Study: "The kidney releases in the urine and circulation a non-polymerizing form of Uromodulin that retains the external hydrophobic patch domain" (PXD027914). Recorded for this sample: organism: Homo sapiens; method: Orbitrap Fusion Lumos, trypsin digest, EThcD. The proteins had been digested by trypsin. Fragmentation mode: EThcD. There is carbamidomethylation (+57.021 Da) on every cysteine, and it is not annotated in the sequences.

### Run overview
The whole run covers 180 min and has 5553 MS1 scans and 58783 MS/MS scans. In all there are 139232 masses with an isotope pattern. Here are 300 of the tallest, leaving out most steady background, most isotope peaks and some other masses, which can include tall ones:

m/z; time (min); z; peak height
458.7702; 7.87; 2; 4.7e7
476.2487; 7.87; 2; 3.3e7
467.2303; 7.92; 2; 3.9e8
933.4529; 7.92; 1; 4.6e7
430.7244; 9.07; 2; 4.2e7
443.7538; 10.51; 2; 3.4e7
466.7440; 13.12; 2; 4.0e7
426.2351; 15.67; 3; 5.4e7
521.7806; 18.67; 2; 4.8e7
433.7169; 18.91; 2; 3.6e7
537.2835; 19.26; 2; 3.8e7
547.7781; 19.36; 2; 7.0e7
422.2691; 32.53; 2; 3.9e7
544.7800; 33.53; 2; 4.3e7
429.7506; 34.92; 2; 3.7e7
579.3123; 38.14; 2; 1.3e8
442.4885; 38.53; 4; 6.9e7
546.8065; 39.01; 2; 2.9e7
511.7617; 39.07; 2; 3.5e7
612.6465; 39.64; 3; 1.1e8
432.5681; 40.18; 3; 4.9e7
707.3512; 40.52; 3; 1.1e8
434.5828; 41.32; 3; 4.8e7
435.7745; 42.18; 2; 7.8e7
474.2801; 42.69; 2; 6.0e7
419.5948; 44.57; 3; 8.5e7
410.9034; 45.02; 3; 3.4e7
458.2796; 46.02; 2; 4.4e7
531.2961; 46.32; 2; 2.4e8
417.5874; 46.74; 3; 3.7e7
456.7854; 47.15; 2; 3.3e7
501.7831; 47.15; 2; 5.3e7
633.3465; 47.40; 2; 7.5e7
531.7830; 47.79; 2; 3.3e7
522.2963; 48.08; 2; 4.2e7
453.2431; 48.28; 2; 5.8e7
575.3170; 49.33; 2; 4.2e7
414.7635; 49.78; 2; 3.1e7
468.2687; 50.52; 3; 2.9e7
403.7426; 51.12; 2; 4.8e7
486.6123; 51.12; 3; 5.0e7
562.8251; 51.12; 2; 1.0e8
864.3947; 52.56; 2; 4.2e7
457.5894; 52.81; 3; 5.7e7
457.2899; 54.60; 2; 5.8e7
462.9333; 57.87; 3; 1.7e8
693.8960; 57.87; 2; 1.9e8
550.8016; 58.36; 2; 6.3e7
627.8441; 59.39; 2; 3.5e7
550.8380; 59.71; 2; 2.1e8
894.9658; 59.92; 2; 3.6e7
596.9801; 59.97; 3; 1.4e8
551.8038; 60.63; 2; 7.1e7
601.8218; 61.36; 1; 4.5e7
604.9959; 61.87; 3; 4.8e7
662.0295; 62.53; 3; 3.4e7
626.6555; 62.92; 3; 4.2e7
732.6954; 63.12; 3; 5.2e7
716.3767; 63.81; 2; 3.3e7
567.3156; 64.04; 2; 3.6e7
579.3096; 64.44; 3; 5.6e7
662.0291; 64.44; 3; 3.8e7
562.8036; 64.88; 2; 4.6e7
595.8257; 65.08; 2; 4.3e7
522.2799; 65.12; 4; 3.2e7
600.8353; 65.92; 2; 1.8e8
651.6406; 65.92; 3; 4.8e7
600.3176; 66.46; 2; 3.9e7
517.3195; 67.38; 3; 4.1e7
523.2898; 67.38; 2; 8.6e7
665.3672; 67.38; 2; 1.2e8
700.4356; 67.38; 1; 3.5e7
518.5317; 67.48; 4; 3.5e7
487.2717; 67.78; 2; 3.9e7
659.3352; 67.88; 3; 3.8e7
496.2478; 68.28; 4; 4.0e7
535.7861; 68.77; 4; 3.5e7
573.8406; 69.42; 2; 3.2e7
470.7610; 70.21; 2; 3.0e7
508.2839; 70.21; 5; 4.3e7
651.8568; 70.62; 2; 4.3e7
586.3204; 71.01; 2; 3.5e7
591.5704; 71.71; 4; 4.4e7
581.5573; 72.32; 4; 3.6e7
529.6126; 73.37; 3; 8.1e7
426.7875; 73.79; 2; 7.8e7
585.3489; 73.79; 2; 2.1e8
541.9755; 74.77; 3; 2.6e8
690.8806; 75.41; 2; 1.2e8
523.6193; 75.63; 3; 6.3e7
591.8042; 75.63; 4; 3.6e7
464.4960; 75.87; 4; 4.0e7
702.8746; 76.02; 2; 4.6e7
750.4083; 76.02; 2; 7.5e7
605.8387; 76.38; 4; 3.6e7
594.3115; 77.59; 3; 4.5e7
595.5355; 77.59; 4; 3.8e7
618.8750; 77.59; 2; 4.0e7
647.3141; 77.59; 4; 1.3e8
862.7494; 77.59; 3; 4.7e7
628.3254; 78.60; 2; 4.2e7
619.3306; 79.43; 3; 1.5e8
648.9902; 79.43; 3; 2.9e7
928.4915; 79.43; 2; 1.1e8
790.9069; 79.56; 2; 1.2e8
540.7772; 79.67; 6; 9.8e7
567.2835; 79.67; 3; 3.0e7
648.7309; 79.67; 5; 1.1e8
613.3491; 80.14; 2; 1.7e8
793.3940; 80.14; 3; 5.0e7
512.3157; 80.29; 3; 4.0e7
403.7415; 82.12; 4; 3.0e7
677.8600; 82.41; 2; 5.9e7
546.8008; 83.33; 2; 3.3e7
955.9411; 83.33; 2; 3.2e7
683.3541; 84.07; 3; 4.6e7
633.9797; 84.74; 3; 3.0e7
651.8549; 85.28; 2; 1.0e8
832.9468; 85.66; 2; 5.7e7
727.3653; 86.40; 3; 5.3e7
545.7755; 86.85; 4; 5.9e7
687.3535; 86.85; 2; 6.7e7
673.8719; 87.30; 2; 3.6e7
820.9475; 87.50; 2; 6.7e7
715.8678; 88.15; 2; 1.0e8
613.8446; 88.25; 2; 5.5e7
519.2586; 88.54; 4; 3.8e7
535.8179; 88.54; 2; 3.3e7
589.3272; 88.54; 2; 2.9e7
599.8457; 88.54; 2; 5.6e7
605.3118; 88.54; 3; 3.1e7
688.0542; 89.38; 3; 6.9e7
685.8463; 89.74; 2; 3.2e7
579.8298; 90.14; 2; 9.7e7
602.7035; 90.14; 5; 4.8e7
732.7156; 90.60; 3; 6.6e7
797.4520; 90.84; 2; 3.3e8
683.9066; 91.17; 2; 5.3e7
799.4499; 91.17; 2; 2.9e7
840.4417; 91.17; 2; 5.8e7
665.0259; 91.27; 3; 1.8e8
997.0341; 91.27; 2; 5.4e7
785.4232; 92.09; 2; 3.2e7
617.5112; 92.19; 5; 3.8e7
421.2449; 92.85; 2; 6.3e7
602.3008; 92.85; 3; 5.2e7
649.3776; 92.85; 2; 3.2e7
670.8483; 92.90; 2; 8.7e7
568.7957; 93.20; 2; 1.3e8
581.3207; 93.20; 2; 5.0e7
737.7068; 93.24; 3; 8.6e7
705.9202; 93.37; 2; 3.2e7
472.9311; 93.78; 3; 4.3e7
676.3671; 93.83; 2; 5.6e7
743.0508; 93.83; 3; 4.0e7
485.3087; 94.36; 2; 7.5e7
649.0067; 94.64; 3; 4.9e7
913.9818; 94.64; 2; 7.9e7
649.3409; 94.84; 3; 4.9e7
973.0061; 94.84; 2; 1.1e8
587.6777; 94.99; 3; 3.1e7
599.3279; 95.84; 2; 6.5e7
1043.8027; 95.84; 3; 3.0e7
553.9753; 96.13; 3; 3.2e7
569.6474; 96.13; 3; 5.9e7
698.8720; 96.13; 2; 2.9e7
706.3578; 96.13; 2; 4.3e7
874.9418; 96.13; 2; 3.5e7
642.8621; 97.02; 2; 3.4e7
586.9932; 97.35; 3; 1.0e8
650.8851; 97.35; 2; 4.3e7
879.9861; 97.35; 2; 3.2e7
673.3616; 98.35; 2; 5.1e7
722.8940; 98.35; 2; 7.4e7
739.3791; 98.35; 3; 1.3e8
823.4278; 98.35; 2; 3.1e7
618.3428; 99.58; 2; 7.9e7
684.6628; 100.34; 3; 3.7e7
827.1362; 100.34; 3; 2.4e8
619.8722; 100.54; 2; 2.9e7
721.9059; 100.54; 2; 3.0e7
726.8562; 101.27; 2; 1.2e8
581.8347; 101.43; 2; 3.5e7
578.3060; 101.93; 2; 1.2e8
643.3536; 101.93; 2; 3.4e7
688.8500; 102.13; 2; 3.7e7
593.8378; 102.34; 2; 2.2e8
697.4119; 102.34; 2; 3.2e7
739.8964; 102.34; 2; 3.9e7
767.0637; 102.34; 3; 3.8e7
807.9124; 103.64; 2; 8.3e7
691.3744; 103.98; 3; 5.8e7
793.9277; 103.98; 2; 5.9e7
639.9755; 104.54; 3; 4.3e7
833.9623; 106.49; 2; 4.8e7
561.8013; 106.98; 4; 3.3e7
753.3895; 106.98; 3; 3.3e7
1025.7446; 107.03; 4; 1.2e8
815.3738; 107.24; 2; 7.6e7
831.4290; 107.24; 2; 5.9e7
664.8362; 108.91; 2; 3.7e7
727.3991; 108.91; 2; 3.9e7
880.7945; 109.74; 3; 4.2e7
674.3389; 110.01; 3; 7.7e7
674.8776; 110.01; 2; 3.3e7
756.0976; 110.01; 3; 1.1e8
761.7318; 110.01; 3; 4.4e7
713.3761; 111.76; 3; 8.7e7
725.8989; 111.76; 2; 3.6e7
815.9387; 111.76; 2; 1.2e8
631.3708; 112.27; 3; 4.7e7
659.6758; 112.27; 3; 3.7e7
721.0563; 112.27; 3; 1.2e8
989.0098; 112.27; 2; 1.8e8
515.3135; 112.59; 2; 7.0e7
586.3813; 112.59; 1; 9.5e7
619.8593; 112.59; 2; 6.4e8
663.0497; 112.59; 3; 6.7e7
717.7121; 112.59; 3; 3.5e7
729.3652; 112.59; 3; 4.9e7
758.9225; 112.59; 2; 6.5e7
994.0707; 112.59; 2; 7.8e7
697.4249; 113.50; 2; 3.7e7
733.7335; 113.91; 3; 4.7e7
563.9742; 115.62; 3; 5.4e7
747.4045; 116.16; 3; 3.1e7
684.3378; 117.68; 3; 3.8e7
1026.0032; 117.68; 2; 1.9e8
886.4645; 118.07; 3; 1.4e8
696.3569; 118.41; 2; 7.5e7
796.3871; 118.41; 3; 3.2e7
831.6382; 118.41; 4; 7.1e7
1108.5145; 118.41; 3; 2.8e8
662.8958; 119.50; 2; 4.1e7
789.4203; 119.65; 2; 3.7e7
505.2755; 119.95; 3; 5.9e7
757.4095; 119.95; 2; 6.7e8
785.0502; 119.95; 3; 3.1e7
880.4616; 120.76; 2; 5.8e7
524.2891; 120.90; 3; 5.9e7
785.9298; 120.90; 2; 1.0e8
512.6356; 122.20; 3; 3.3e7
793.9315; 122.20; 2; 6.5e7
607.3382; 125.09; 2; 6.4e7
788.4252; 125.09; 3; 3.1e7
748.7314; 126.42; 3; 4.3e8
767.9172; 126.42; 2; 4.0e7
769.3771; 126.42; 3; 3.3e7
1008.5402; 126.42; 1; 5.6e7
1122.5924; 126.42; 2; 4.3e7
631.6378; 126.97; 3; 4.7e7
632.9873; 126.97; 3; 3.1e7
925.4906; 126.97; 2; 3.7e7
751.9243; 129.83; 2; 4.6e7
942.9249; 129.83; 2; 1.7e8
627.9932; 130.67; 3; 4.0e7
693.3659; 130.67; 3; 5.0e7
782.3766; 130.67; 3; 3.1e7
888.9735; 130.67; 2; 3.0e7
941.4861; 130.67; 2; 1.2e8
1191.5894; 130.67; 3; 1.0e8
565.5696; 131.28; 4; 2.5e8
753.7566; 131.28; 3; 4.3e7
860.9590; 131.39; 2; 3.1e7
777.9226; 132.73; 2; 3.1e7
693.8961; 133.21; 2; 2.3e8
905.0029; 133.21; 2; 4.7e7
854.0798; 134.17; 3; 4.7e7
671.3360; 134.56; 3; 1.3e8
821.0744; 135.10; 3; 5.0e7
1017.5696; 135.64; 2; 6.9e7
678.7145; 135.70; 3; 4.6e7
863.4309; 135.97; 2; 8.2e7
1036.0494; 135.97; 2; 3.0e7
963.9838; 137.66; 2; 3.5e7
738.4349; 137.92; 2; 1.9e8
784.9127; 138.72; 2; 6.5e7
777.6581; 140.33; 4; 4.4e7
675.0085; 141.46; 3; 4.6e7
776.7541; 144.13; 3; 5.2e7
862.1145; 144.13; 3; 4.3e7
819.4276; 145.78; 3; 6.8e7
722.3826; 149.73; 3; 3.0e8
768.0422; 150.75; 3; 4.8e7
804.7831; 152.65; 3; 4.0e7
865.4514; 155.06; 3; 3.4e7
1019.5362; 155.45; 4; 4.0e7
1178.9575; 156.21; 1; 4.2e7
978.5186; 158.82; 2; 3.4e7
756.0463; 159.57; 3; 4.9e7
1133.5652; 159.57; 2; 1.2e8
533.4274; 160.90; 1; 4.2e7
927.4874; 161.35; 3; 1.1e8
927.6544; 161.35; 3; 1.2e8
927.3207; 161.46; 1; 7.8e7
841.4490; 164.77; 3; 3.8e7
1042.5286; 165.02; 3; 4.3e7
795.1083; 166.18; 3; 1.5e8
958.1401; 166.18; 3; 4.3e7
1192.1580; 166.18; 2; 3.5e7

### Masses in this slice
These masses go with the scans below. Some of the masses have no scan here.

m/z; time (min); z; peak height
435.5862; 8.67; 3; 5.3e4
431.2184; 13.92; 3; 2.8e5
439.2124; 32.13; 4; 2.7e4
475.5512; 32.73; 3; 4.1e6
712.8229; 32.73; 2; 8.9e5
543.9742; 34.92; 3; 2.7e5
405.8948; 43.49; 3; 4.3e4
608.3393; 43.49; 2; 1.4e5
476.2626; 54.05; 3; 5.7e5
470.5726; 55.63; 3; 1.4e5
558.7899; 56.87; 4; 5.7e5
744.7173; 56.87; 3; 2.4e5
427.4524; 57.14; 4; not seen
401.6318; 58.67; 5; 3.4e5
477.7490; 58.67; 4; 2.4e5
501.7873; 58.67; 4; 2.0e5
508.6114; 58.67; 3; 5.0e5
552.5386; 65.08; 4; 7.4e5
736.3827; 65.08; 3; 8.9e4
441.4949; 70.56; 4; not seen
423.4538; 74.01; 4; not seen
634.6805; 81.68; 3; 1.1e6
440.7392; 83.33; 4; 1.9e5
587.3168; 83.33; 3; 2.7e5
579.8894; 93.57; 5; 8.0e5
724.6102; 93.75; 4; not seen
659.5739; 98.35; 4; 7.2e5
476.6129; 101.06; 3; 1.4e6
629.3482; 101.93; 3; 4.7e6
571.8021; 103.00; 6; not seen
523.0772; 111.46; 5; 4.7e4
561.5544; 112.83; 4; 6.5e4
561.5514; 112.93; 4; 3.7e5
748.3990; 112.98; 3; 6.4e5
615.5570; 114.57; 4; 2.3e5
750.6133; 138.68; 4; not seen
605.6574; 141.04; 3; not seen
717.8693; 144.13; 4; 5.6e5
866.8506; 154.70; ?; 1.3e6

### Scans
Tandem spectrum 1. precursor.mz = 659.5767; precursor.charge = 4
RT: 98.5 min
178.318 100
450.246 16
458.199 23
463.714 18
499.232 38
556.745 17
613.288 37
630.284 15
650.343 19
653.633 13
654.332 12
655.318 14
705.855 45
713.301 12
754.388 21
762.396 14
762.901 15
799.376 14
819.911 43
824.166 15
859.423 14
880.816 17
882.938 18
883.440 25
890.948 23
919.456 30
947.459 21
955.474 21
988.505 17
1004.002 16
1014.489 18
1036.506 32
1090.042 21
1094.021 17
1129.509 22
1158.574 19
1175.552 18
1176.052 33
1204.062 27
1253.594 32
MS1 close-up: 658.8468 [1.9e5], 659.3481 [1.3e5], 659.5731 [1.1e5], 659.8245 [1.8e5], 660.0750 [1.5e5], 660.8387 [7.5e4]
Fragment matches: 705.855 = y12++; 762.396 = y13++ +L; 819.911 = y14++ +D; 890.948 = y16++ +AA; 955.474 = y17++ +E; 450.246 = z4; 799.376 = z7 +AYD; 754.388 = z13++; 882.938 = z16++ +AAD; 947.459 = z17++ +E; 1004.002 = z18++ +I; 1090.042 = z20++ +AT; 1158.574 = z21++ +H; 463.714 = b9++; 499.232 = b10++ +A; 556.745 = b11++ +D; 613.288 = b12++ +L; 458.199 = c4; 630.284 = c6 +AT; 1014.489 = c10; 1129.509 = c11 +D; 919.456 = c17++; 1036.506 = c19++ +AY; 1094.021 = c20++ +D; 1175.552 = c21++ +Y; 1204.062 = c22++ +G; 1253.594 = c23++ +V; 655.318 = precursor-NH3++++; 762.901 = y13++ isotope; 883.440 = z16++ isotope; 1176.052 = c21++ isotope
Suggested sequence: TDSHATIEAADLPYHVVAYDYGVK
Estimated confidence: 90%

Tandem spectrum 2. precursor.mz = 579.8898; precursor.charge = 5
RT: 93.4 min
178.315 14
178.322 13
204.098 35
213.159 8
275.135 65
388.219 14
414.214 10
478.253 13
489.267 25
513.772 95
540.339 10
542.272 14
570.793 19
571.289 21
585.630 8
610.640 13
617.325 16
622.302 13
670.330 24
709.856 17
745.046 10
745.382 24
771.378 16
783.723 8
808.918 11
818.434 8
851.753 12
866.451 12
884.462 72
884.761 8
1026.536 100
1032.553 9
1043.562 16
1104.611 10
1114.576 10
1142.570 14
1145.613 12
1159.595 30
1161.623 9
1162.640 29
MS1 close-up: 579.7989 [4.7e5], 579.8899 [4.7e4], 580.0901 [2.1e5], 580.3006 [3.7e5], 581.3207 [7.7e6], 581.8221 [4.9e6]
Fragment matches: 610.640 = y15+++; 884.761 = z23+++; 542.272 = c10++; 808.918 = c14++; 745.046 = c19+++; 745.382 = c19+++ isotope
Suggested sequence: INEVTADSVHEIKYDPTRFDFGDVK
Estimated confidence: 60%

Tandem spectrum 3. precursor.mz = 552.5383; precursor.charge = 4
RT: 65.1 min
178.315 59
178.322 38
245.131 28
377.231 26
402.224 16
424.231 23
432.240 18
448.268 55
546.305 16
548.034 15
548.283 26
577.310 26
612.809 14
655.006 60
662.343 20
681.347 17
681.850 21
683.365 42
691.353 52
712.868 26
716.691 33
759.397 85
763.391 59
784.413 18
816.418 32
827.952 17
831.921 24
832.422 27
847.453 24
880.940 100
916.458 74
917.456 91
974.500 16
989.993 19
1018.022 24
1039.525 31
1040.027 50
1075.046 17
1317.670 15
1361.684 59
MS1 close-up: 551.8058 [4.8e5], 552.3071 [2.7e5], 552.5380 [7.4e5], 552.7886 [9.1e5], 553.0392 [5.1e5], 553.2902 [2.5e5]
Fragment matches: 432.240 = y7++; 655.006 = y17+++; 377.231 = z3 +FVK; 448.268 = z4 +A; 577.310 = z5 +E; 691.353 = z6 +N; 847.453 = z7 +R; 424.231 = z7++; 612.809 = z10++ +VYD; 662.343 = z11++ +V; 712.868 = z12++ +T; 763.391 = z13++ +T; 831.921 = z14++ +H; 917.456 = z16++ +NG; 245.131 = b2 +LM; 546.305 = c5; 683.365 = c6 +H; 784.413 = c7 +T; 1361.684 = c12; 681.347 = c12++; 759.397 = c13++ +R; 816.418 = c14++ +N; 880.940 = c15++ +E; 916.458 = c16++ +A; 989.993 = c17++ +F; 1039.525 = c18++ +V; 548.034 = precursor-H2O++++; 548.283 = precursor-NH3++++; 681.850 = c12++ isotope; 832.422 = z14++ isotope; 1040.027 = c18++ isotope
Suggested sequence: LMLNGHTTVVYDRNEAFVK
Estimated confidence: 99%

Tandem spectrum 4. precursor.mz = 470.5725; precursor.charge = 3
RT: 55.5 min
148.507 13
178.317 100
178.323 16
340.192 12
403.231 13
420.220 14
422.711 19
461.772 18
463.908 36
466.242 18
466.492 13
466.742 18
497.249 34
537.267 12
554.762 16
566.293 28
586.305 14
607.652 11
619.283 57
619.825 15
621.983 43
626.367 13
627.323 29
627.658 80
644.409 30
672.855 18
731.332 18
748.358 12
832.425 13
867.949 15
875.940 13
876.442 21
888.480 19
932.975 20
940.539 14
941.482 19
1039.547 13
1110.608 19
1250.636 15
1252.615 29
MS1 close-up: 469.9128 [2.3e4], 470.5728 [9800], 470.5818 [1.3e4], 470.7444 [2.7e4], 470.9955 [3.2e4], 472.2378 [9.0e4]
Fragment matches: 403.231 = y3 +IDR; 566.293 = y4 +Y; 340.192 = y5++ +I; 731.332 = b7; 422.711 = b8++ +I; 748.358 = c7; 1252.615 = c11
Suggested sequence: RDDGSSLIYIDR
Estimated confidence: 90%

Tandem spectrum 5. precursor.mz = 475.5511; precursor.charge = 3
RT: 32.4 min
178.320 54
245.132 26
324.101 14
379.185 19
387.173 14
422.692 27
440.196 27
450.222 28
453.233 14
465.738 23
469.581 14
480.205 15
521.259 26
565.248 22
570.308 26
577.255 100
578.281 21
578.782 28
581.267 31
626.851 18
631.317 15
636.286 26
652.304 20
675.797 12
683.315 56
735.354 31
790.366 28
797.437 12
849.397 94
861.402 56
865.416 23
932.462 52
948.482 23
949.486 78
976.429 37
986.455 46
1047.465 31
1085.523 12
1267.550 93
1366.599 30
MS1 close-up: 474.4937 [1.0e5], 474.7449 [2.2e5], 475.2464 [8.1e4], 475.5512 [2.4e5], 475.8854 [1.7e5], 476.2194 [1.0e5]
Fragment matches: 581.267 = y5; 652.304 = y6 +A; 865.416 = y8 +NV; 379.185 = z3 +YGR; 450.222 = z4 +A; 565.248 = z5 +D; 636.286 = z6 +A; 735.354 = z7 +V; 849.397 = z8 +N; 986.455 = z9 +H; 1085.523 = z10 +V; 324.101 = b2 +YC; 387.173 = b6++; 422.692 = b7++ +A; 480.205 = b8++ +D; 440.196 = c3 +YCV; 577.255 = c4 +H; 790.366 = c6 +NV; 861.402 = c7 +A; 976.429 = c8 +D; 1047.465 = c9 +A; 1267.550 = c11 +YG
Suggested sequence: YCVHNVADAYGR
Estimated confidence: 99%

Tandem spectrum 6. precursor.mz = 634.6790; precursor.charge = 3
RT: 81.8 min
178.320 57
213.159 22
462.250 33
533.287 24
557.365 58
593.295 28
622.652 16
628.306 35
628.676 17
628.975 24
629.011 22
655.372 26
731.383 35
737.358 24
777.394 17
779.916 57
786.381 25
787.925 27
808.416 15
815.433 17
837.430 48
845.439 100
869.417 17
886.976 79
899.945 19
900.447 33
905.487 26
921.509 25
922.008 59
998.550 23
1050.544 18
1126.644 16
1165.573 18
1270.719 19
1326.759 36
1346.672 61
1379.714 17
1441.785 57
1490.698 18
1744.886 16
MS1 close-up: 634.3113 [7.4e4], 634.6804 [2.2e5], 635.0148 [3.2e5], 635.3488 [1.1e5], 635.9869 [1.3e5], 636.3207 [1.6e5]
Fragment matches: 593.295 = y5; 921.509 = y8 +KTV; 731.383 = y13++; 787.925 = y14++ +I; 845.439 = y15++ +D; 462.250 = z4; 777.394 = z7 +TVD; 905.487 = z8 +K; 1346.672 = z12; 779.916 = z14++ +IV; 837.430 = z15++ +D; 213.159 = b2 +VL; 655.372 = b12++; 557.365 = c5; 998.550 = c9; 1126.644 = c10 +K; 1326.759 = c12 +TV; 1441.785 = c13 +D; 886.976 = c16++ +ALM(+15.99); 628.676 = precursor-H2O+++; 629.011 = precursor-H2O+++ isotope
Suggested sequence: VLDIVQPTDKTVDALM(+15.99)K
Estimated confidence: 99%

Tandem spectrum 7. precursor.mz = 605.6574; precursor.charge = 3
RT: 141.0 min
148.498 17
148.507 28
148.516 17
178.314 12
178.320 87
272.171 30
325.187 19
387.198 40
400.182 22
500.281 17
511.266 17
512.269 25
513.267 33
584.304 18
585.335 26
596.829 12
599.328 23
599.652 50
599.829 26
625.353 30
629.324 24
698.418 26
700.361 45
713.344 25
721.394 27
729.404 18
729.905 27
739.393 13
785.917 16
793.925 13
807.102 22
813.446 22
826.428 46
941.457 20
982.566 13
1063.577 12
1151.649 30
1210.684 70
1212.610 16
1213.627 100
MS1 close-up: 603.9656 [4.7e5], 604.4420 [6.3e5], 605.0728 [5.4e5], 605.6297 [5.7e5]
Fragment matches: 599.328 = y11++; 729.404 = y13++ +FI; 793.925 = y14++ +E; 721.394 = z13++; 785.917 = z14++ +E; 599.652 = precursor-H2O+++; 599.829 = y11++ isotope; 729.905 = y13++ isotope
Suggested sequence: EVEFIAQAFQLIHGGR
Estimated confidence: 60%

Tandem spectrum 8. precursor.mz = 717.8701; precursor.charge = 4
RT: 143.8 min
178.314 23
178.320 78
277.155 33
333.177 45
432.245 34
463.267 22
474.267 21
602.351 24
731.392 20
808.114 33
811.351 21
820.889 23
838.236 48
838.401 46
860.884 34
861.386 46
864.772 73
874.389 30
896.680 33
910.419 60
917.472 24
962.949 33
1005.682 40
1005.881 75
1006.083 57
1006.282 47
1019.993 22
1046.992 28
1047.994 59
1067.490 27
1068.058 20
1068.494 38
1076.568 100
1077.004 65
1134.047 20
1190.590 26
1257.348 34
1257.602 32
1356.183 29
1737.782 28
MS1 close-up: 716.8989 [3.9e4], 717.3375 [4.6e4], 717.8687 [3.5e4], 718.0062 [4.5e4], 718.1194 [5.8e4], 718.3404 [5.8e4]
Fragment matches: 864.772 = y24+++; 277.155 = b2 +IY; 1019.993 = c19++; 1134.047 = c21++ +DL; 1190.590 = c22++ +L; 1356.183 = c25++ +AFI
Suggested sequence: IYPGFPHGMPTTHADTINADLLAFIR
Estimated confidence: 60%
Probably co-isolated: FGLQCGGADLSEWEAVVDAK (3+), giving 333.177 = y3; 432.245 = y4; 602.351 = y6; 731.392 = y7; 917.472 = y8

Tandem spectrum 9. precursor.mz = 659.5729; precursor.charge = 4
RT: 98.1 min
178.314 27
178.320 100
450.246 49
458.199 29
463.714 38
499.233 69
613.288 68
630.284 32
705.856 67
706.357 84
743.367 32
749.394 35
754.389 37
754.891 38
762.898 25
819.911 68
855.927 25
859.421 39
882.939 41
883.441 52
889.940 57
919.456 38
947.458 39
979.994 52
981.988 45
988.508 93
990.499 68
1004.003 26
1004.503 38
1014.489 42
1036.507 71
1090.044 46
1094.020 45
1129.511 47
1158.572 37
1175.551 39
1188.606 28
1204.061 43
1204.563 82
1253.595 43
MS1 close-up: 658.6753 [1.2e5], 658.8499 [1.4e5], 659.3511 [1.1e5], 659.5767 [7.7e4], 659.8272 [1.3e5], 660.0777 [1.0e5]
Same precursor as scan 1 and at about the same time. Shared peaks include scan 1's y14++, z4, z13++, z16++, z17++, z18++, z20++ and z21++.
Fragment matches: 705.856 = y12++; 819.911 = y14++ +DL; 450.246 = z4; 754.389 = z13++; 882.939 = z16++ +AAD; 947.458 = z17++ +E; 1004.003 = z18++ +I; 1090.044 = z20++ +AT; 1158.572 = z21++ +H; 463.714 = b9++; 499.233 = b10++ +A; 613.288 = b12++ +DL; 458.199 = c4; 630.284 = c6 +AT; 743.367 = c7 +I; 1014.489 = c10 +EAA; 1129.511 = c11 +D; 919.456 = c17++; 1036.507 = c19++ +AY; 1094.020 = c20++ +D; 1175.551 = c21++ +Y; 1204.061 = c22++ +G; 1253.595 = c23++ +V; 706.357 = y12++ isotope; 754.891 = z13++ isotope; 883.441 = z16++ isotope; 1004.503 = z18++ isotope; 1204.563 = c22++ isotope
Suggested sequence: TDSHATIEAADLPYHVVAYDYGVK
Estimated confidence: 99%

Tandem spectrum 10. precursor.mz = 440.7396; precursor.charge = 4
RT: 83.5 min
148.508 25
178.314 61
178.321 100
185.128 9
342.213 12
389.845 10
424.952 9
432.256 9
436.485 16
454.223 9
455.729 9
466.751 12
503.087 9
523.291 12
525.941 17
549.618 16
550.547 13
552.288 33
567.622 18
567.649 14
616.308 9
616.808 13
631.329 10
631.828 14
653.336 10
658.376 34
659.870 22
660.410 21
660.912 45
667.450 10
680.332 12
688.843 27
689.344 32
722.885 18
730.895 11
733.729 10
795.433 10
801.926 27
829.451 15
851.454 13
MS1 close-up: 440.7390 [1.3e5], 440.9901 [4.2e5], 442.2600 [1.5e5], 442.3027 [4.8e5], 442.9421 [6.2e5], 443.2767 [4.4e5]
Fragment matches: 730.895 = y12++; 525.941 = y13+++ +D; 549.618 = y14+++ +A; 829.451 = z7; 552.288 = z9++ +HH; 616.808 = z10++ +E; 722.885 = z12++ +LV; 185.128 = b2 +LA; 680.332 = b12++; 658.376 = c6; 795.433 = c7 +H; 466.751 = c8++ +H; 523.291 = c9++ +L; 631.329 = c11++ +DT; 688.843 = c12++ +D; 801.926 = c14++ +LL; 616.308 = y10-NH3++; 436.485 = precursor-NH3++++; 631.828 = c11++ isotope; 689.344 = c12++ isotope
Suggested sequence: LADLVEHHLDTDLLR
Estimated confidence: 99%

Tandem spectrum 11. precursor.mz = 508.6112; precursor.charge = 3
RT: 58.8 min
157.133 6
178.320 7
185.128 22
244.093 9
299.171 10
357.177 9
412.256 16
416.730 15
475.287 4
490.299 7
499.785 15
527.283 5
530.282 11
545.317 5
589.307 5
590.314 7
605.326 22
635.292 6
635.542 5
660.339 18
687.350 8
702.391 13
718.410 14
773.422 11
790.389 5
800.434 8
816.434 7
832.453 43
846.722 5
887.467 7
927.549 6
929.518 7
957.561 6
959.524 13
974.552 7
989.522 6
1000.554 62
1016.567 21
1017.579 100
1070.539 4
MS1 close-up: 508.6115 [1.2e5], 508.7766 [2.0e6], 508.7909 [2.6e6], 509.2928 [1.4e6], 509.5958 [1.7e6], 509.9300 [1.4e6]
Fragment matches: none made
Suggested sequence: HDALDKVGSEILAR
Estimated confidence: 35%

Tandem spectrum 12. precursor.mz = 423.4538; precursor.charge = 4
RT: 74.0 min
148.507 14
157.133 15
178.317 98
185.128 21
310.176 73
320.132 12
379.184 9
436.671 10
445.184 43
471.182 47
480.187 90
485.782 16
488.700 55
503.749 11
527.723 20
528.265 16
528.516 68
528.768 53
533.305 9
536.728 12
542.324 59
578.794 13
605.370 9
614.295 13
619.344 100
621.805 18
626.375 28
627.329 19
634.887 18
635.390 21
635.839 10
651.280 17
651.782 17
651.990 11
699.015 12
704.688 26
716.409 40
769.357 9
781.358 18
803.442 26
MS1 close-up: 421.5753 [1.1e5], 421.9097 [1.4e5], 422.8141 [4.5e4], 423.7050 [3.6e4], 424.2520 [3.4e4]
Fragment matches: 619.344 = y5; 310.176 = y5++; 621.805 = y10++; 716.409 = z6; 803.442 = z7 +S; 769.357 = z13++; 436.671 = b7++; 480.187 = b8++ +S; 536.728 = b9++ +L; 379.184 = c3 +HSH; 445.184 = c7++; 488.700 = c8++ +S; 651.280 = c11++ +LPD; 781.358 = c13++ +FI; 471.182 = b8-H2O++; 527.723 = b9-H2O++; 651.782 = c11++ isotope
Suggested sequence: HSHSYMESLPDFIK
Estimated confidence: 50%
Alternatives: HSHSYMESLPDFLK (prob. 50%)

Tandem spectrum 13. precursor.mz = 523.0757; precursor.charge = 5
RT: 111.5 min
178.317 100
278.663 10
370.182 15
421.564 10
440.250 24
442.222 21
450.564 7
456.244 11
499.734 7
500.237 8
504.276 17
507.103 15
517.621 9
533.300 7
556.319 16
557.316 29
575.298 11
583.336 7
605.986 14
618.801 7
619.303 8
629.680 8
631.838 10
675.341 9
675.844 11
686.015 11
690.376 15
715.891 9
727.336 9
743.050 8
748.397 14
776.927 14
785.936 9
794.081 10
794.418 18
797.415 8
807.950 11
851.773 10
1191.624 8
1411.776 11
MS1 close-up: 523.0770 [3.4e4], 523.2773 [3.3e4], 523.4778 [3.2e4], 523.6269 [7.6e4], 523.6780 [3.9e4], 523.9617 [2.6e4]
Fragment matches: 556.319 = y5; 278.663 = y5++; 575.298 = y10++; 631.838 = y11++ +L; 421.564 = y11+++; 797.415 = z7; 715.891 = z13++; 807.950 = z15++ +AL; 748.397 = z20+++; 794.081 = z21+++ +H; 618.801 = b11++; 675.341 = b12++ +L; 450.564 = b12+++; 686.015 = b18+++; 370.182 = c3 +SQH; 727.336 = c6 +ELD; 442.222 = c7++ +R; 499.734 = c8++ +D; 456.244 = c12+++; 605.986 = c16+++; 743.050 = c20+++; 500.237 = c8++ isotope; 619.303 = b11++ isotope; 675.844 = b12++ isotope; 794.418 = z21+++ isotope
Suggested sequence: SQHELDRDALALLAQHAWPGNIR
Estimated confidence: 99%

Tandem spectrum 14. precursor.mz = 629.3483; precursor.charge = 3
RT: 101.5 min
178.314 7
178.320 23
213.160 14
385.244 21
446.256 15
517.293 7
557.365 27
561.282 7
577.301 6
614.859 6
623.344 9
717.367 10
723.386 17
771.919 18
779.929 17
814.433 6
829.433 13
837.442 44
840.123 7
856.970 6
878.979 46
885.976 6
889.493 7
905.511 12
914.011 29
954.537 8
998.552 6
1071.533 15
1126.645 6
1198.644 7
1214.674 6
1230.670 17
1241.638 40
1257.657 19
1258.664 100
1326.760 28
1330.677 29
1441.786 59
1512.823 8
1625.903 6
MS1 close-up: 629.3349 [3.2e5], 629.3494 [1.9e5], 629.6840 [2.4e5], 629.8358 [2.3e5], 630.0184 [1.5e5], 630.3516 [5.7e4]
Relative to scan 6, this peptide measures about 15.99 Da lighter. The peaks in common include that scan's b2, c5, c9, c10, c12 and c13. Shifted by that mass, divided by the ion's charge: that scan's c16++ to 878.979, y5 to 577.301, y8 to 905.511, y13++ to 723.386, y14++ to 779.929.
Fragment matches: 577.301 = y5; 905.511 = y8 +KTV; 723.386 = y13++; 779.929 = y14++ +I; 837.442 = y15++ +D; 446.256 = z4; 561.282 = z5 +D; 889.493 = z8 +KTV; 1330.677 = z12; 771.919 = z14++ +IV; 829.433 = z15++ +D; 885.976 = z16++ +L; 213.160 = b2 +VL; 557.365 = c5; 998.552 = c9; 1126.645 = c10 +K; 1326.760 = c12 +TV; 1441.786 = c13 +D; 1512.823 = c14 +A; 1625.903 = c15 +L; 878.979 = c16++ +M; 623.344 = precursor-H2O+++
Suggested sequence: VLDIVQPTDKTVDALMK
Estimated confidence: 99%

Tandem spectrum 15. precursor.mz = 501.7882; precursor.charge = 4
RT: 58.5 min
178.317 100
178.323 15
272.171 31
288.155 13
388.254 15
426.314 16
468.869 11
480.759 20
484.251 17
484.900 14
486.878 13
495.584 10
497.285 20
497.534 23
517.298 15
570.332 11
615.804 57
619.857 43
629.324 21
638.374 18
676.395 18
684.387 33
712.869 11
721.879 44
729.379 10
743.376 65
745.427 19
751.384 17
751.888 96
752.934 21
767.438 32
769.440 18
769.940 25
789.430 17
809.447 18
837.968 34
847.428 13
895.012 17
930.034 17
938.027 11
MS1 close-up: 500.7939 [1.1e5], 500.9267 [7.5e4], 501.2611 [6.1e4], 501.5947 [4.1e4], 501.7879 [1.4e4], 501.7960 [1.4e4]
Fragment matches: 752.934 = y13++; 638.374 = z6; 676.395 = z12++; 809.447 = z14++ +EH; 930.034 = z16++ +LK; 388.254 = c3 +ELK; 517.298 = c4 +E; 767.438 = c6 +HL; 570.332 = c9++ +KPF; 684.387 = c11++ +VE; 769.440 = c13++ +LG; 837.968 = c14++ +H; 938.027 = c16++ +LS; 497.285 = precursor-H2O++++; 497.534 = precursor-NH3++++; 769.940 = c13++ isotope
Suggested sequence: ELKEHLKPFVELGHLSK
Estimated confidence: 99%

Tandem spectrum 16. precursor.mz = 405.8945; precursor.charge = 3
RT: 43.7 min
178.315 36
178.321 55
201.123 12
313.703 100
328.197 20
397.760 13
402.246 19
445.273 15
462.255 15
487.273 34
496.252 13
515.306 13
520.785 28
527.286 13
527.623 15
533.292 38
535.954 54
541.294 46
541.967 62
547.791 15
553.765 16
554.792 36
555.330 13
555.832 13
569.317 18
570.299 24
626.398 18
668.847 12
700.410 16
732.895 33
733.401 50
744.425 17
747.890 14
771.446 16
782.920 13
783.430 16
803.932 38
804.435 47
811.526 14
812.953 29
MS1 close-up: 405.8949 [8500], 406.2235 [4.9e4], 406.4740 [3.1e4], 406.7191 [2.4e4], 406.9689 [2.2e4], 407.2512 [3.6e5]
Fragment matches: 462.255 = y4; 533.292 = y5 +A; 570.299 = b5; 402.246 = c3 +RDL; 700.410 = c6 +QGI; 771.446 = c7 +A; 496.252 = b4-NH3
Suggested sequence: RDLQGIASDLK
Estimated confidence: 90%

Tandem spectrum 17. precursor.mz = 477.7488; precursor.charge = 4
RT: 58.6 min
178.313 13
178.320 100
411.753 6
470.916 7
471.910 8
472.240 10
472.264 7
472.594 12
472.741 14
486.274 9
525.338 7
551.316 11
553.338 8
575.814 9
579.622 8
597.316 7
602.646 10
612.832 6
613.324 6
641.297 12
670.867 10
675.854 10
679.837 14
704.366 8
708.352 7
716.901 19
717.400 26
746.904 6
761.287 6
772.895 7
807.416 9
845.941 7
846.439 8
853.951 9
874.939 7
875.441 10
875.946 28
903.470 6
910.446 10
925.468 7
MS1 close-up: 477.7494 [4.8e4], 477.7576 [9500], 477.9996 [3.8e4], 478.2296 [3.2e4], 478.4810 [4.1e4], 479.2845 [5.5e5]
Fragment matches: 486.274 = y8++; 746.904 = y13++; 853.951 = y15++ +VD; 551.316 = z5; 845.941 = z15++; 641.297 = c6; 679.837 = c12++; 807.416 = c15++ +ALA; 875.946 = c16++ +H; 846.439 = z15++ isotope
Suggested sequence: SNVDHAEIAKFEALAHR
Estimated confidence: 90%

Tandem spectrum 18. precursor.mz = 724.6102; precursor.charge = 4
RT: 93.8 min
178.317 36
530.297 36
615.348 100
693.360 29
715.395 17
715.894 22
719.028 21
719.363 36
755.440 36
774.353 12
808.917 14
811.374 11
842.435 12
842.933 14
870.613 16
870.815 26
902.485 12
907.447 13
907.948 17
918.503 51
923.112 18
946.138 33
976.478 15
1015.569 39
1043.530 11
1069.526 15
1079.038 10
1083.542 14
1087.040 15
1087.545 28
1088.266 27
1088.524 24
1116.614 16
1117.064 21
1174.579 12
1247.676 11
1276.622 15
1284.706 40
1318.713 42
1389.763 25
Fragment matches: 811.374 = z7; 842.933 = z14++; 907.447 = z15++ +E; 1083.542 = c10; 808.917 = c14++; 1043.530 = c18++; 1117.064 = c19++ +F; 1174.579 = c20++ +D; 1276.622 = c22++ +FG; 1069.526 = z9+H; 907.948 = z15++ isotope
Suggested sequence: INEVTADSVHEIKYDPTRFDFGDVK
Estimated confidence: 90%
Probably co-isolated: FAPTLYPAALANAK (2+), giving 530.297 = b5; 693.360 = b6; 755.440 = y8; 918.503 = y9; 1116.614 = b11

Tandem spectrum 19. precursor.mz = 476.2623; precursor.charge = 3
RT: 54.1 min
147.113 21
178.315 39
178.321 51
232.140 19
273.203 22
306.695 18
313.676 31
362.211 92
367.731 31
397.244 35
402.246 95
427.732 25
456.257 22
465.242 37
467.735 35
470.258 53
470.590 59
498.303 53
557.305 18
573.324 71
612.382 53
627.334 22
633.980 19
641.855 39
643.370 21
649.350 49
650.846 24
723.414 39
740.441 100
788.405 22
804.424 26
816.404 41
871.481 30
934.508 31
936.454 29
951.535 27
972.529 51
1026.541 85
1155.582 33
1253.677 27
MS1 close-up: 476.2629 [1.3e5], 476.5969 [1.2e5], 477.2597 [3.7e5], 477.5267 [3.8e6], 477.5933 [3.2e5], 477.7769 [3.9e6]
Fragment matches: 147.113 = y1 +K; 573.324 = y5; 465.242 = y8++ +PQM; 456.257 = z4; 557.305 = z5 +T; 816.404 = z7 +QM; 1026.541 = z9 +LP; 1155.582 = z10 +E; 498.303 = b4; 723.414 = b6 +PQ; 362.211 = b6++; 427.732 = b7++ +M; 273.203 = c2 +RV; 402.246 = c3 +E; 612.382 = c5 +LP; 306.695 = c5++; 740.441 = c6 +Q; 871.481 = c7 +M; 972.529 = c8 +T; 649.350 = c11++ +EPV; 470.258 = precursor-H2O+++; 470.590 = precursor-NH3+++
Suggested sequence: RVELPQMTEPVK
Estimated confidence: 98%

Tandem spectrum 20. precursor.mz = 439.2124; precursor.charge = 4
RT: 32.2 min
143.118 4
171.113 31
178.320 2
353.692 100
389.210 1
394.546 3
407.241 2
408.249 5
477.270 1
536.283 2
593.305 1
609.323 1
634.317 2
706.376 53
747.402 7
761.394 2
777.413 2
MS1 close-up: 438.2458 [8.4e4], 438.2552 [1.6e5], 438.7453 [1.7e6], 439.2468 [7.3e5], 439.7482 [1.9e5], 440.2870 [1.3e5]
Fragment matches: none made
Suggested sequence: no confident match

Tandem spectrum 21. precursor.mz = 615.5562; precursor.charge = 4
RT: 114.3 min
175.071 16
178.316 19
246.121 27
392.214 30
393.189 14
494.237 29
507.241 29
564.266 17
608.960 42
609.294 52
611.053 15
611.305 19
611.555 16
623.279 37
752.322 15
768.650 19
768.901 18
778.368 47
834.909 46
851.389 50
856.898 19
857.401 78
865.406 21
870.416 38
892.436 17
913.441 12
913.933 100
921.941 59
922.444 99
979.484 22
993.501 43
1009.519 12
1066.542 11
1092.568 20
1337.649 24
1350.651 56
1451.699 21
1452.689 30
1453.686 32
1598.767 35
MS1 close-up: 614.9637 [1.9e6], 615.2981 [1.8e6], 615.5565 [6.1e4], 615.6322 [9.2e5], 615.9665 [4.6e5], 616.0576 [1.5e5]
Fragment matches: none made
Suggested sequence: no confident match

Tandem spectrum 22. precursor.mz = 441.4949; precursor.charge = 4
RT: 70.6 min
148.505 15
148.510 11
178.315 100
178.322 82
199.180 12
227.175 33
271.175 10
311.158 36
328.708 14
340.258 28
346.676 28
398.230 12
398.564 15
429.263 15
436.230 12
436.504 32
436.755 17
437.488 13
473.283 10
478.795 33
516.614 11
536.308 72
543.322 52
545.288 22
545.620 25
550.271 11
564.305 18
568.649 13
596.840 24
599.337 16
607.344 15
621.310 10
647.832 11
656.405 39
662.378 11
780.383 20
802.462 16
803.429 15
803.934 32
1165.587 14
Fragment matches: 429.263 = y7++; 478.795 = y8++ +V; 536.308 = y9++ +D; 607.344 = y11++ +AA; 599.337 = z11++; 550.271 = b5; 621.310 = b6 +A; 311.158 = b6++; 346.676 = b7++ +A; 1165.587 = c11; 803.429 = c15++
Suggested sequence: GHLNQAADVLEQAIKR
Estimated confidence: 90%

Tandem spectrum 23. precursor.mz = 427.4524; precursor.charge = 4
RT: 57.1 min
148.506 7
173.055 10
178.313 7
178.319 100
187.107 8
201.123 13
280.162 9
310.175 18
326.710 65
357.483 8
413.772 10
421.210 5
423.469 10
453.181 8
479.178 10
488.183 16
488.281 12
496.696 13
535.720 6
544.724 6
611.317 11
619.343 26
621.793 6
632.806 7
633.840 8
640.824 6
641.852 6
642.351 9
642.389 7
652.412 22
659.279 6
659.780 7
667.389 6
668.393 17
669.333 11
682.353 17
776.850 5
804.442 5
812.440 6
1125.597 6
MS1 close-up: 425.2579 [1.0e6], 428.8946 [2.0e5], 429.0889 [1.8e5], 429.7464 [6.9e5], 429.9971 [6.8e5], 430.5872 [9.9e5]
Fragment matches: 619.343 = y5; 310.175 = y5++; 621.793 = z10++; 488.183 = b8++; 544.724 = b9++ +L; 453.181 = c7++; 496.696 = c8++ +S; 659.279 = c11++ +LPD; 776.850 = y13-NH3++; 804.442 = z7+H; 479.178 = b8-H2O++; 535.720 = b9-H2O++; 659.780 = c11++ isotope
Suggested sequence: HSHSYM(+15.99)ESLPDFIK
Estimated confidence: 45%
Alternatives: HSHSYM(+15.99)ESLPDFLK (prob. 45%)

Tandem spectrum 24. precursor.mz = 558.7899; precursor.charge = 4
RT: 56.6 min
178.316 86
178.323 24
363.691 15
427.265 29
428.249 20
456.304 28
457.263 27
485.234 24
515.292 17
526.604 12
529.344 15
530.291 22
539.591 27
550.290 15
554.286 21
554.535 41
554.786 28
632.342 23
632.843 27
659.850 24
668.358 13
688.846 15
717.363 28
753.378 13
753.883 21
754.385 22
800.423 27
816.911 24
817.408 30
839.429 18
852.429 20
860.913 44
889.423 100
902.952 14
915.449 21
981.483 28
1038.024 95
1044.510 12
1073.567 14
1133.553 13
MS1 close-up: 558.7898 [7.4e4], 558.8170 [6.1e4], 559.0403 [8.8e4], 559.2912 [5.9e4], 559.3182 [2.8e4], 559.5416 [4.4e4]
Fragment matches: 529.344 = y5; 515.292 = y9++; 632.342 = y11++ +FS; 753.883 = y14++ +GDA; 526.604 = y15+++ +A; 456.304 = z4; 659.850 = z12++; 717.363 = z13++ +D; 816.911 = z16++ +AAG; 852.429 = z17++ +A; 902.952 = z18++ +T; 1044.510 = z21++ +APD; 363.691 = b8++; 485.234 = b11++ +GDA; 539.591 = b16+++; 530.291 = c5; 800.423 = c9; 915.449 = c10 +D; 1133.553 = c12 +AF; 688.846 = c14++ +SR; 860.913 = c17++ +QES; 889.423 = c18++ +G; 981.483 = c20++ +IA; 1038.024 = c21++ +L; 554.286 = precursor-H2O++++; 554.535 = precursor-NH3++++; 554.786 = precursor-NH3++++ isotope; 632.843 = y11++ isotope; 754.385 = y14++ isotope; 817.408 = z16++ isotope
Suggested sequence: KAPDTAAAGDAFSRQESGIALR
Estimated confidence: 99%

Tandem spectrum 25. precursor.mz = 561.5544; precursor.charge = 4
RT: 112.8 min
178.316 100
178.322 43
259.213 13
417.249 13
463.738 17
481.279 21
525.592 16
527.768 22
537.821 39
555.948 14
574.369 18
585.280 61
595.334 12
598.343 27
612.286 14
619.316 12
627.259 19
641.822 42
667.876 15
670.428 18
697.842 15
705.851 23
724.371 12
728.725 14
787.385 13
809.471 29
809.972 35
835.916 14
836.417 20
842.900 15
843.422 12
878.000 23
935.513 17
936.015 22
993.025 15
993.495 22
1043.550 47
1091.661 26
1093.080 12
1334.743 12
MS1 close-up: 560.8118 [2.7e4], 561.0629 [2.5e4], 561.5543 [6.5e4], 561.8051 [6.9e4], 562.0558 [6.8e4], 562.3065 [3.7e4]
Fragment matches: 463.738 = y8++; 527.768 = y10++ +GA; 585.280 = y11++ +D; 641.822 = y12++ +L; 705.851 = y13++ +Q; 787.385 = y14++ +Y; 627.259 = z5; 697.842 = z13++; 835.916 = z15++ +LY; 993.495 = z18++ +FPA; 670.428 = b6; 417.249 = b7++ +Y; 481.279 = b8++ +Q; 537.821 = b9++ +L; 595.334 = b10++ +D; 259.213 = c2 +KL; 574.369 = c5 +FPA; 1091.661 = c9; 1334.743 = c12 +DGA; 667.876 = c12++; 809.471 = c15++ +GLL; 878.000 = c16++ +H; 935.513 = c17++ +D; 993.025 = c18++ +D; 1043.550 = c19++ +T; 809.972 = c15++ isotope; 836.417 = z15++ isotope; 936.015 = c17++ isotope
Suggested sequence: KLFPALYQLDGAGLLHDDTR
Estimated confidence: 90%

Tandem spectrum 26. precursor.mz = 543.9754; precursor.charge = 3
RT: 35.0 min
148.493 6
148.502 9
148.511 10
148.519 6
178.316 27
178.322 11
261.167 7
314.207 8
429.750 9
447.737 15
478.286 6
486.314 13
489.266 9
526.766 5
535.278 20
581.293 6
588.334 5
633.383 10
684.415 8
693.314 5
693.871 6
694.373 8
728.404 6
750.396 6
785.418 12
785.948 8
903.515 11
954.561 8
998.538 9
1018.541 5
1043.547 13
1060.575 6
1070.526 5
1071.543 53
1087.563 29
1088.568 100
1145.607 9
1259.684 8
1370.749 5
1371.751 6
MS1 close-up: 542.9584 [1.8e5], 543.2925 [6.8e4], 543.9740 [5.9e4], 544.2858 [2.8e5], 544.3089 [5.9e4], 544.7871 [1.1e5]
Fragment matches: 728.404 = z6; 998.538 = z9 +AAQ; 1145.607 = z10 +F; 1370.749 = z12 +KP; 261.167 = c2 +RS; 486.314 = c4 +KP; 633.383 = c5 +F; 903.515 = c8 +AAQ; 1018.541 = c9 +D; 1259.684 = c11 +LQ; 694.373 = c12++ +Q; 1371.751 = z12 isotope
Suggested sequence: RSKPFAAQDLQQLK
Estimated confidence: 99%

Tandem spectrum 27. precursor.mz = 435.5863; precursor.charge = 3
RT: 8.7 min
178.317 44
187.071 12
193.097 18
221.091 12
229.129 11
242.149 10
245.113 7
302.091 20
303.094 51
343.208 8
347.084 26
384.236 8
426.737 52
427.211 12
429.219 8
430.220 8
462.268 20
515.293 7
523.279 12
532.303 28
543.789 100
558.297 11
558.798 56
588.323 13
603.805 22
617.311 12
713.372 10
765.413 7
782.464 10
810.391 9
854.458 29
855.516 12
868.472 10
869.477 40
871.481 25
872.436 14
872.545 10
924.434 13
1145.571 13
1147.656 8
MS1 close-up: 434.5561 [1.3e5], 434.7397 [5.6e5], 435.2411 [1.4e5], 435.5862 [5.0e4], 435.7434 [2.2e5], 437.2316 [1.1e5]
Fragment matches: 532.303 = y9++; 765.413 = z6; 588.323 = z10++; 242.149 = b2 +LQ; 1147.656 = c10
Suggested sequence: LQPGKHEQVLR
Estimated confidence: 40%

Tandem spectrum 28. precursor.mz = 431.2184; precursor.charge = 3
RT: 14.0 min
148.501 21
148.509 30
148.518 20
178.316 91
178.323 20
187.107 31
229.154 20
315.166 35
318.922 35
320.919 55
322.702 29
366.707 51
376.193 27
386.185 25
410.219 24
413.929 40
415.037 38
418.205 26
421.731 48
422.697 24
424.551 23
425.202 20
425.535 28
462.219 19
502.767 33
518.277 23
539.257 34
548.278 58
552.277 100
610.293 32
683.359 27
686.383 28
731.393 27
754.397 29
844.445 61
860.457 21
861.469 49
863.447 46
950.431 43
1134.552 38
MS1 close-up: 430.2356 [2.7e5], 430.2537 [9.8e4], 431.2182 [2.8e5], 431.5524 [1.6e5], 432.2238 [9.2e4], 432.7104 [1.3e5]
Fragment matches: 502.767 = y9++; 683.359 = z6; 754.397 = z7 +A; 539.257 = c5; 610.293 = c6 +A; 950.431 = c9 +EPN; 1134.552 = c11 +AL
Suggested sequence: TGEPHAEPNALR
Estimated confidence: 90%

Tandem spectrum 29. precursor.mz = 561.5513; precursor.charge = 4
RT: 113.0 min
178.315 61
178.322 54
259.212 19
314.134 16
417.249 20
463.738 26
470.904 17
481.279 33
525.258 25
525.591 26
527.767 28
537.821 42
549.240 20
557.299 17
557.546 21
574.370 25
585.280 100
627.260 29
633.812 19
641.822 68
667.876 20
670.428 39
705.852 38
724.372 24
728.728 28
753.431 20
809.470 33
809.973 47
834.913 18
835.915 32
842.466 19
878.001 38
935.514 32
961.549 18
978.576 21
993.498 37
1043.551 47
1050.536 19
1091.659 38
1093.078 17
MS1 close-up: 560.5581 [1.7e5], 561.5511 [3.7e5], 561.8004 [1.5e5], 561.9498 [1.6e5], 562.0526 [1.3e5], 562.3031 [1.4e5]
Same precursor as scan 25 and at about the same time. Recurring here: that scan's y8++, y10++, y11++, y12++, y13++, z5, z15++ and z18++.
Fragment matches: 463.738 = y8++; 527.767 = y10++ +GA; 585.280 = y11++ +D; 641.822 = y12++ +L; 705.852 = y13++ +Q; 470.904 = y13+++; 525.258 = y14+++ +Y; 627.260 = z5; 314.134 = z5++; 633.812 = z12++; 835.915 = z15++ +LYQ; 993.498 = z18++ +FPA; 670.428 = b6; 417.249 = b7++ +Y; 961.549 = b8 +Q; 481.279 = b8++; 537.821 = b9++ +L; 259.212 = c2 +KL; 574.370 = c5 +FPA; 978.576 = c8 +LYQ; 1091.659 = c9 +L; 667.876 = c12++ +DGA; 809.470 = c15++ +GLL; 878.001 = c16++ +H; 935.514 = c17++ +D; 1043.551 = c19++ +DT; 834.913 = y15-H2O++; 557.299 = precursor-NH3++++; 525.591 = y14+++ isotope; 557.546 = precursor-NH3++++ isotope; 809.973 = c15++ isotope
Suggested sequence: KLFPALYQLDGAGLLHDDTR
Estimated confidence: 95%

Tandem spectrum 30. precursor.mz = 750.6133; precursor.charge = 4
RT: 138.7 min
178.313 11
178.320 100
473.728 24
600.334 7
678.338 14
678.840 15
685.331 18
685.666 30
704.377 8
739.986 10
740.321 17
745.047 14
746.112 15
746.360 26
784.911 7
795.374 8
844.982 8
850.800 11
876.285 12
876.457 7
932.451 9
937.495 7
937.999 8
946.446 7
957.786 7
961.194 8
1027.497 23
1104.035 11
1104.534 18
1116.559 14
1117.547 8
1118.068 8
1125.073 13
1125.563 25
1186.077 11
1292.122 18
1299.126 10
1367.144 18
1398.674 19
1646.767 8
Fragment matches: 1027.497 = y17++; 685.331 = y17+++; 795.374 = y20+++ +ACV; 678.338 = z11++; 932.451 = z24+++; 946.446 = b9; 704.377 = c7; 1367.144 = c24++; 746.112 = precursor-H2O++++; 746.360 = precursor-NH3++++; 678.840 = z11++ isotope; 685.666 = y17+++ isotope
Suggested sequence: MGNVTIACVPSTAYYFMPHVISEFHK
Estimated confidence: 60%

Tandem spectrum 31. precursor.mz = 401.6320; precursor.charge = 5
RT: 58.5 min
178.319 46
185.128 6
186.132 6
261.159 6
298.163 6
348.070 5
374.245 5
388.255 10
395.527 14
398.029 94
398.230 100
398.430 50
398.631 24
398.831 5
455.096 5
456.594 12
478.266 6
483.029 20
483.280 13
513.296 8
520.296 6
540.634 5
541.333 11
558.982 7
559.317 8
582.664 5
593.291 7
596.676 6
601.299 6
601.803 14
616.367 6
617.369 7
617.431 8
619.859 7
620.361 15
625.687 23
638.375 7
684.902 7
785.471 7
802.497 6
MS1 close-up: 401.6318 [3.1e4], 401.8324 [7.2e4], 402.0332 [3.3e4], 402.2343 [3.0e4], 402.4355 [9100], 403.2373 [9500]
Fragment matches: 638.375 = z6; 582.664 = z15+++; 620.361 = z16+++ +L; 388.255 = c3 +ELK; 456.594 = c11+++; 513.296 = c13+++ +LG; 558.982 = c14+++ +H; 596.676 = c15+++ +L; 625.687 = c16+++ +S; 398.029 = precursor-H2O^5; 398.230 = precursor-NH3^5; 398.430 = precursor-NH3^5 isotope; 398.631 = precursor-NH3^5 2nd isotope; 398.831 = precursor-NH3^5 3rd isotope; 559.317 = c14+++ isotope
Suggested sequence: ELKEHLKPFVELGHLSK
Estimated confidence: 95%

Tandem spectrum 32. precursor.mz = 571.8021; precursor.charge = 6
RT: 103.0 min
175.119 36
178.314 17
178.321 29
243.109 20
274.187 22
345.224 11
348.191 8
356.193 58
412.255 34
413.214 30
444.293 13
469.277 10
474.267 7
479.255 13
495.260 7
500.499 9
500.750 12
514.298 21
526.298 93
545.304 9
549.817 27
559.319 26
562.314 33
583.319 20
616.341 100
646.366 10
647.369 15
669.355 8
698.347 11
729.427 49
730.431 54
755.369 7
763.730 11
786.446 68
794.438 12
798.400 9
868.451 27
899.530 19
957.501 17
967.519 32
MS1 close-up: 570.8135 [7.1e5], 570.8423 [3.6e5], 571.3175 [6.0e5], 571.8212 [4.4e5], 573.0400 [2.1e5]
Fragment matches: none made
Suggested sequence: no peptide assigned

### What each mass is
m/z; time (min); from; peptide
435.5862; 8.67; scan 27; LQPGKHEQVLR (only a guess)
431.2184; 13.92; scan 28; TGEPHAEPNALR
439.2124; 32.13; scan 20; unknown
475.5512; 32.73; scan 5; YCVHNVADAYGR
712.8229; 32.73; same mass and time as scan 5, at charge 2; YCVHNVADAYGR
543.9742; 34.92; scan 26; RSKPFAAQDLQQLK
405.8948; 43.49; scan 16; RDLQGIASDLK
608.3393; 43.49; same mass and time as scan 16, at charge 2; RDLQGIASDLK
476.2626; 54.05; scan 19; RVELPQMTEPVK
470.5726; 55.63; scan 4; RDDGSSLIYIDR
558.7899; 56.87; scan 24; KAPDTAAAGDAFSRQESGIALR
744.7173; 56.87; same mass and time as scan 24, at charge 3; KAPDTAAAGDAFSRQESGIALR
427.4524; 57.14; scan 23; HSHSYM(+15.99)ESLPDFIK (I or L uncertain)
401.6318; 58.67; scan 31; ELKEHLKPFVELGHLSK
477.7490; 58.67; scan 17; SNVDHAEIAKFEALAHR
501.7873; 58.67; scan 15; ELKEHLKPFVELGHLSK
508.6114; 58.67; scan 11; HDALDKVGSEILAR (only a guess)
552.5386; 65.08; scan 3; LMLNGHTTVVYDRNEAFVK
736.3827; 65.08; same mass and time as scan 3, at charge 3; LMLNGHTTVVYDRNEAFVK
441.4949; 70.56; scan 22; GHLNQAADVLEQAIKR
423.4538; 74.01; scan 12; HSHSYMESLPDFIK (I or L uncertain)
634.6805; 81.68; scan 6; VLDIVQPTDKTVDALM(+15.99)K
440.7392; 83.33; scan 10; LADLVEHHLDTDLLR
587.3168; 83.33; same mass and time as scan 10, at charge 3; LADLVEHHLDTDLLR
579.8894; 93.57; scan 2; INEVTADSVHEIKYDPTRFDFGDVK (uncertain)
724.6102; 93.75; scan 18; INEVTADSVHEIKYDPTRFDFGDVK
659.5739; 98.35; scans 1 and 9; TDSHATIEAADLPYHVVAYDYGVK
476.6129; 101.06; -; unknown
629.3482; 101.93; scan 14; VLDIVQPTDKTVDALMK
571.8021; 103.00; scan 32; unknown
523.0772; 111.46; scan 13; SQHELDRDALALLAQHAWPGNIR
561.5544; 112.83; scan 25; KLFPALYQLDGAGLLHDDTR
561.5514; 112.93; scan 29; KLFPALYQLDGAGLLHDDTR
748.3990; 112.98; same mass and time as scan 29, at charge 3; KLFPALYQLDGAGLLHDDTR
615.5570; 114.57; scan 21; unknown
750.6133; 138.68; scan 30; MGNVTIACVPSTAYYFMPHVISEFHK (uncertain)
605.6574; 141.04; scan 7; EVEFIAQAFQLIHGGR (uncertain)
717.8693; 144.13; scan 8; IYPGFPHGMPTTHADTINADLLAFIR (uncertain)
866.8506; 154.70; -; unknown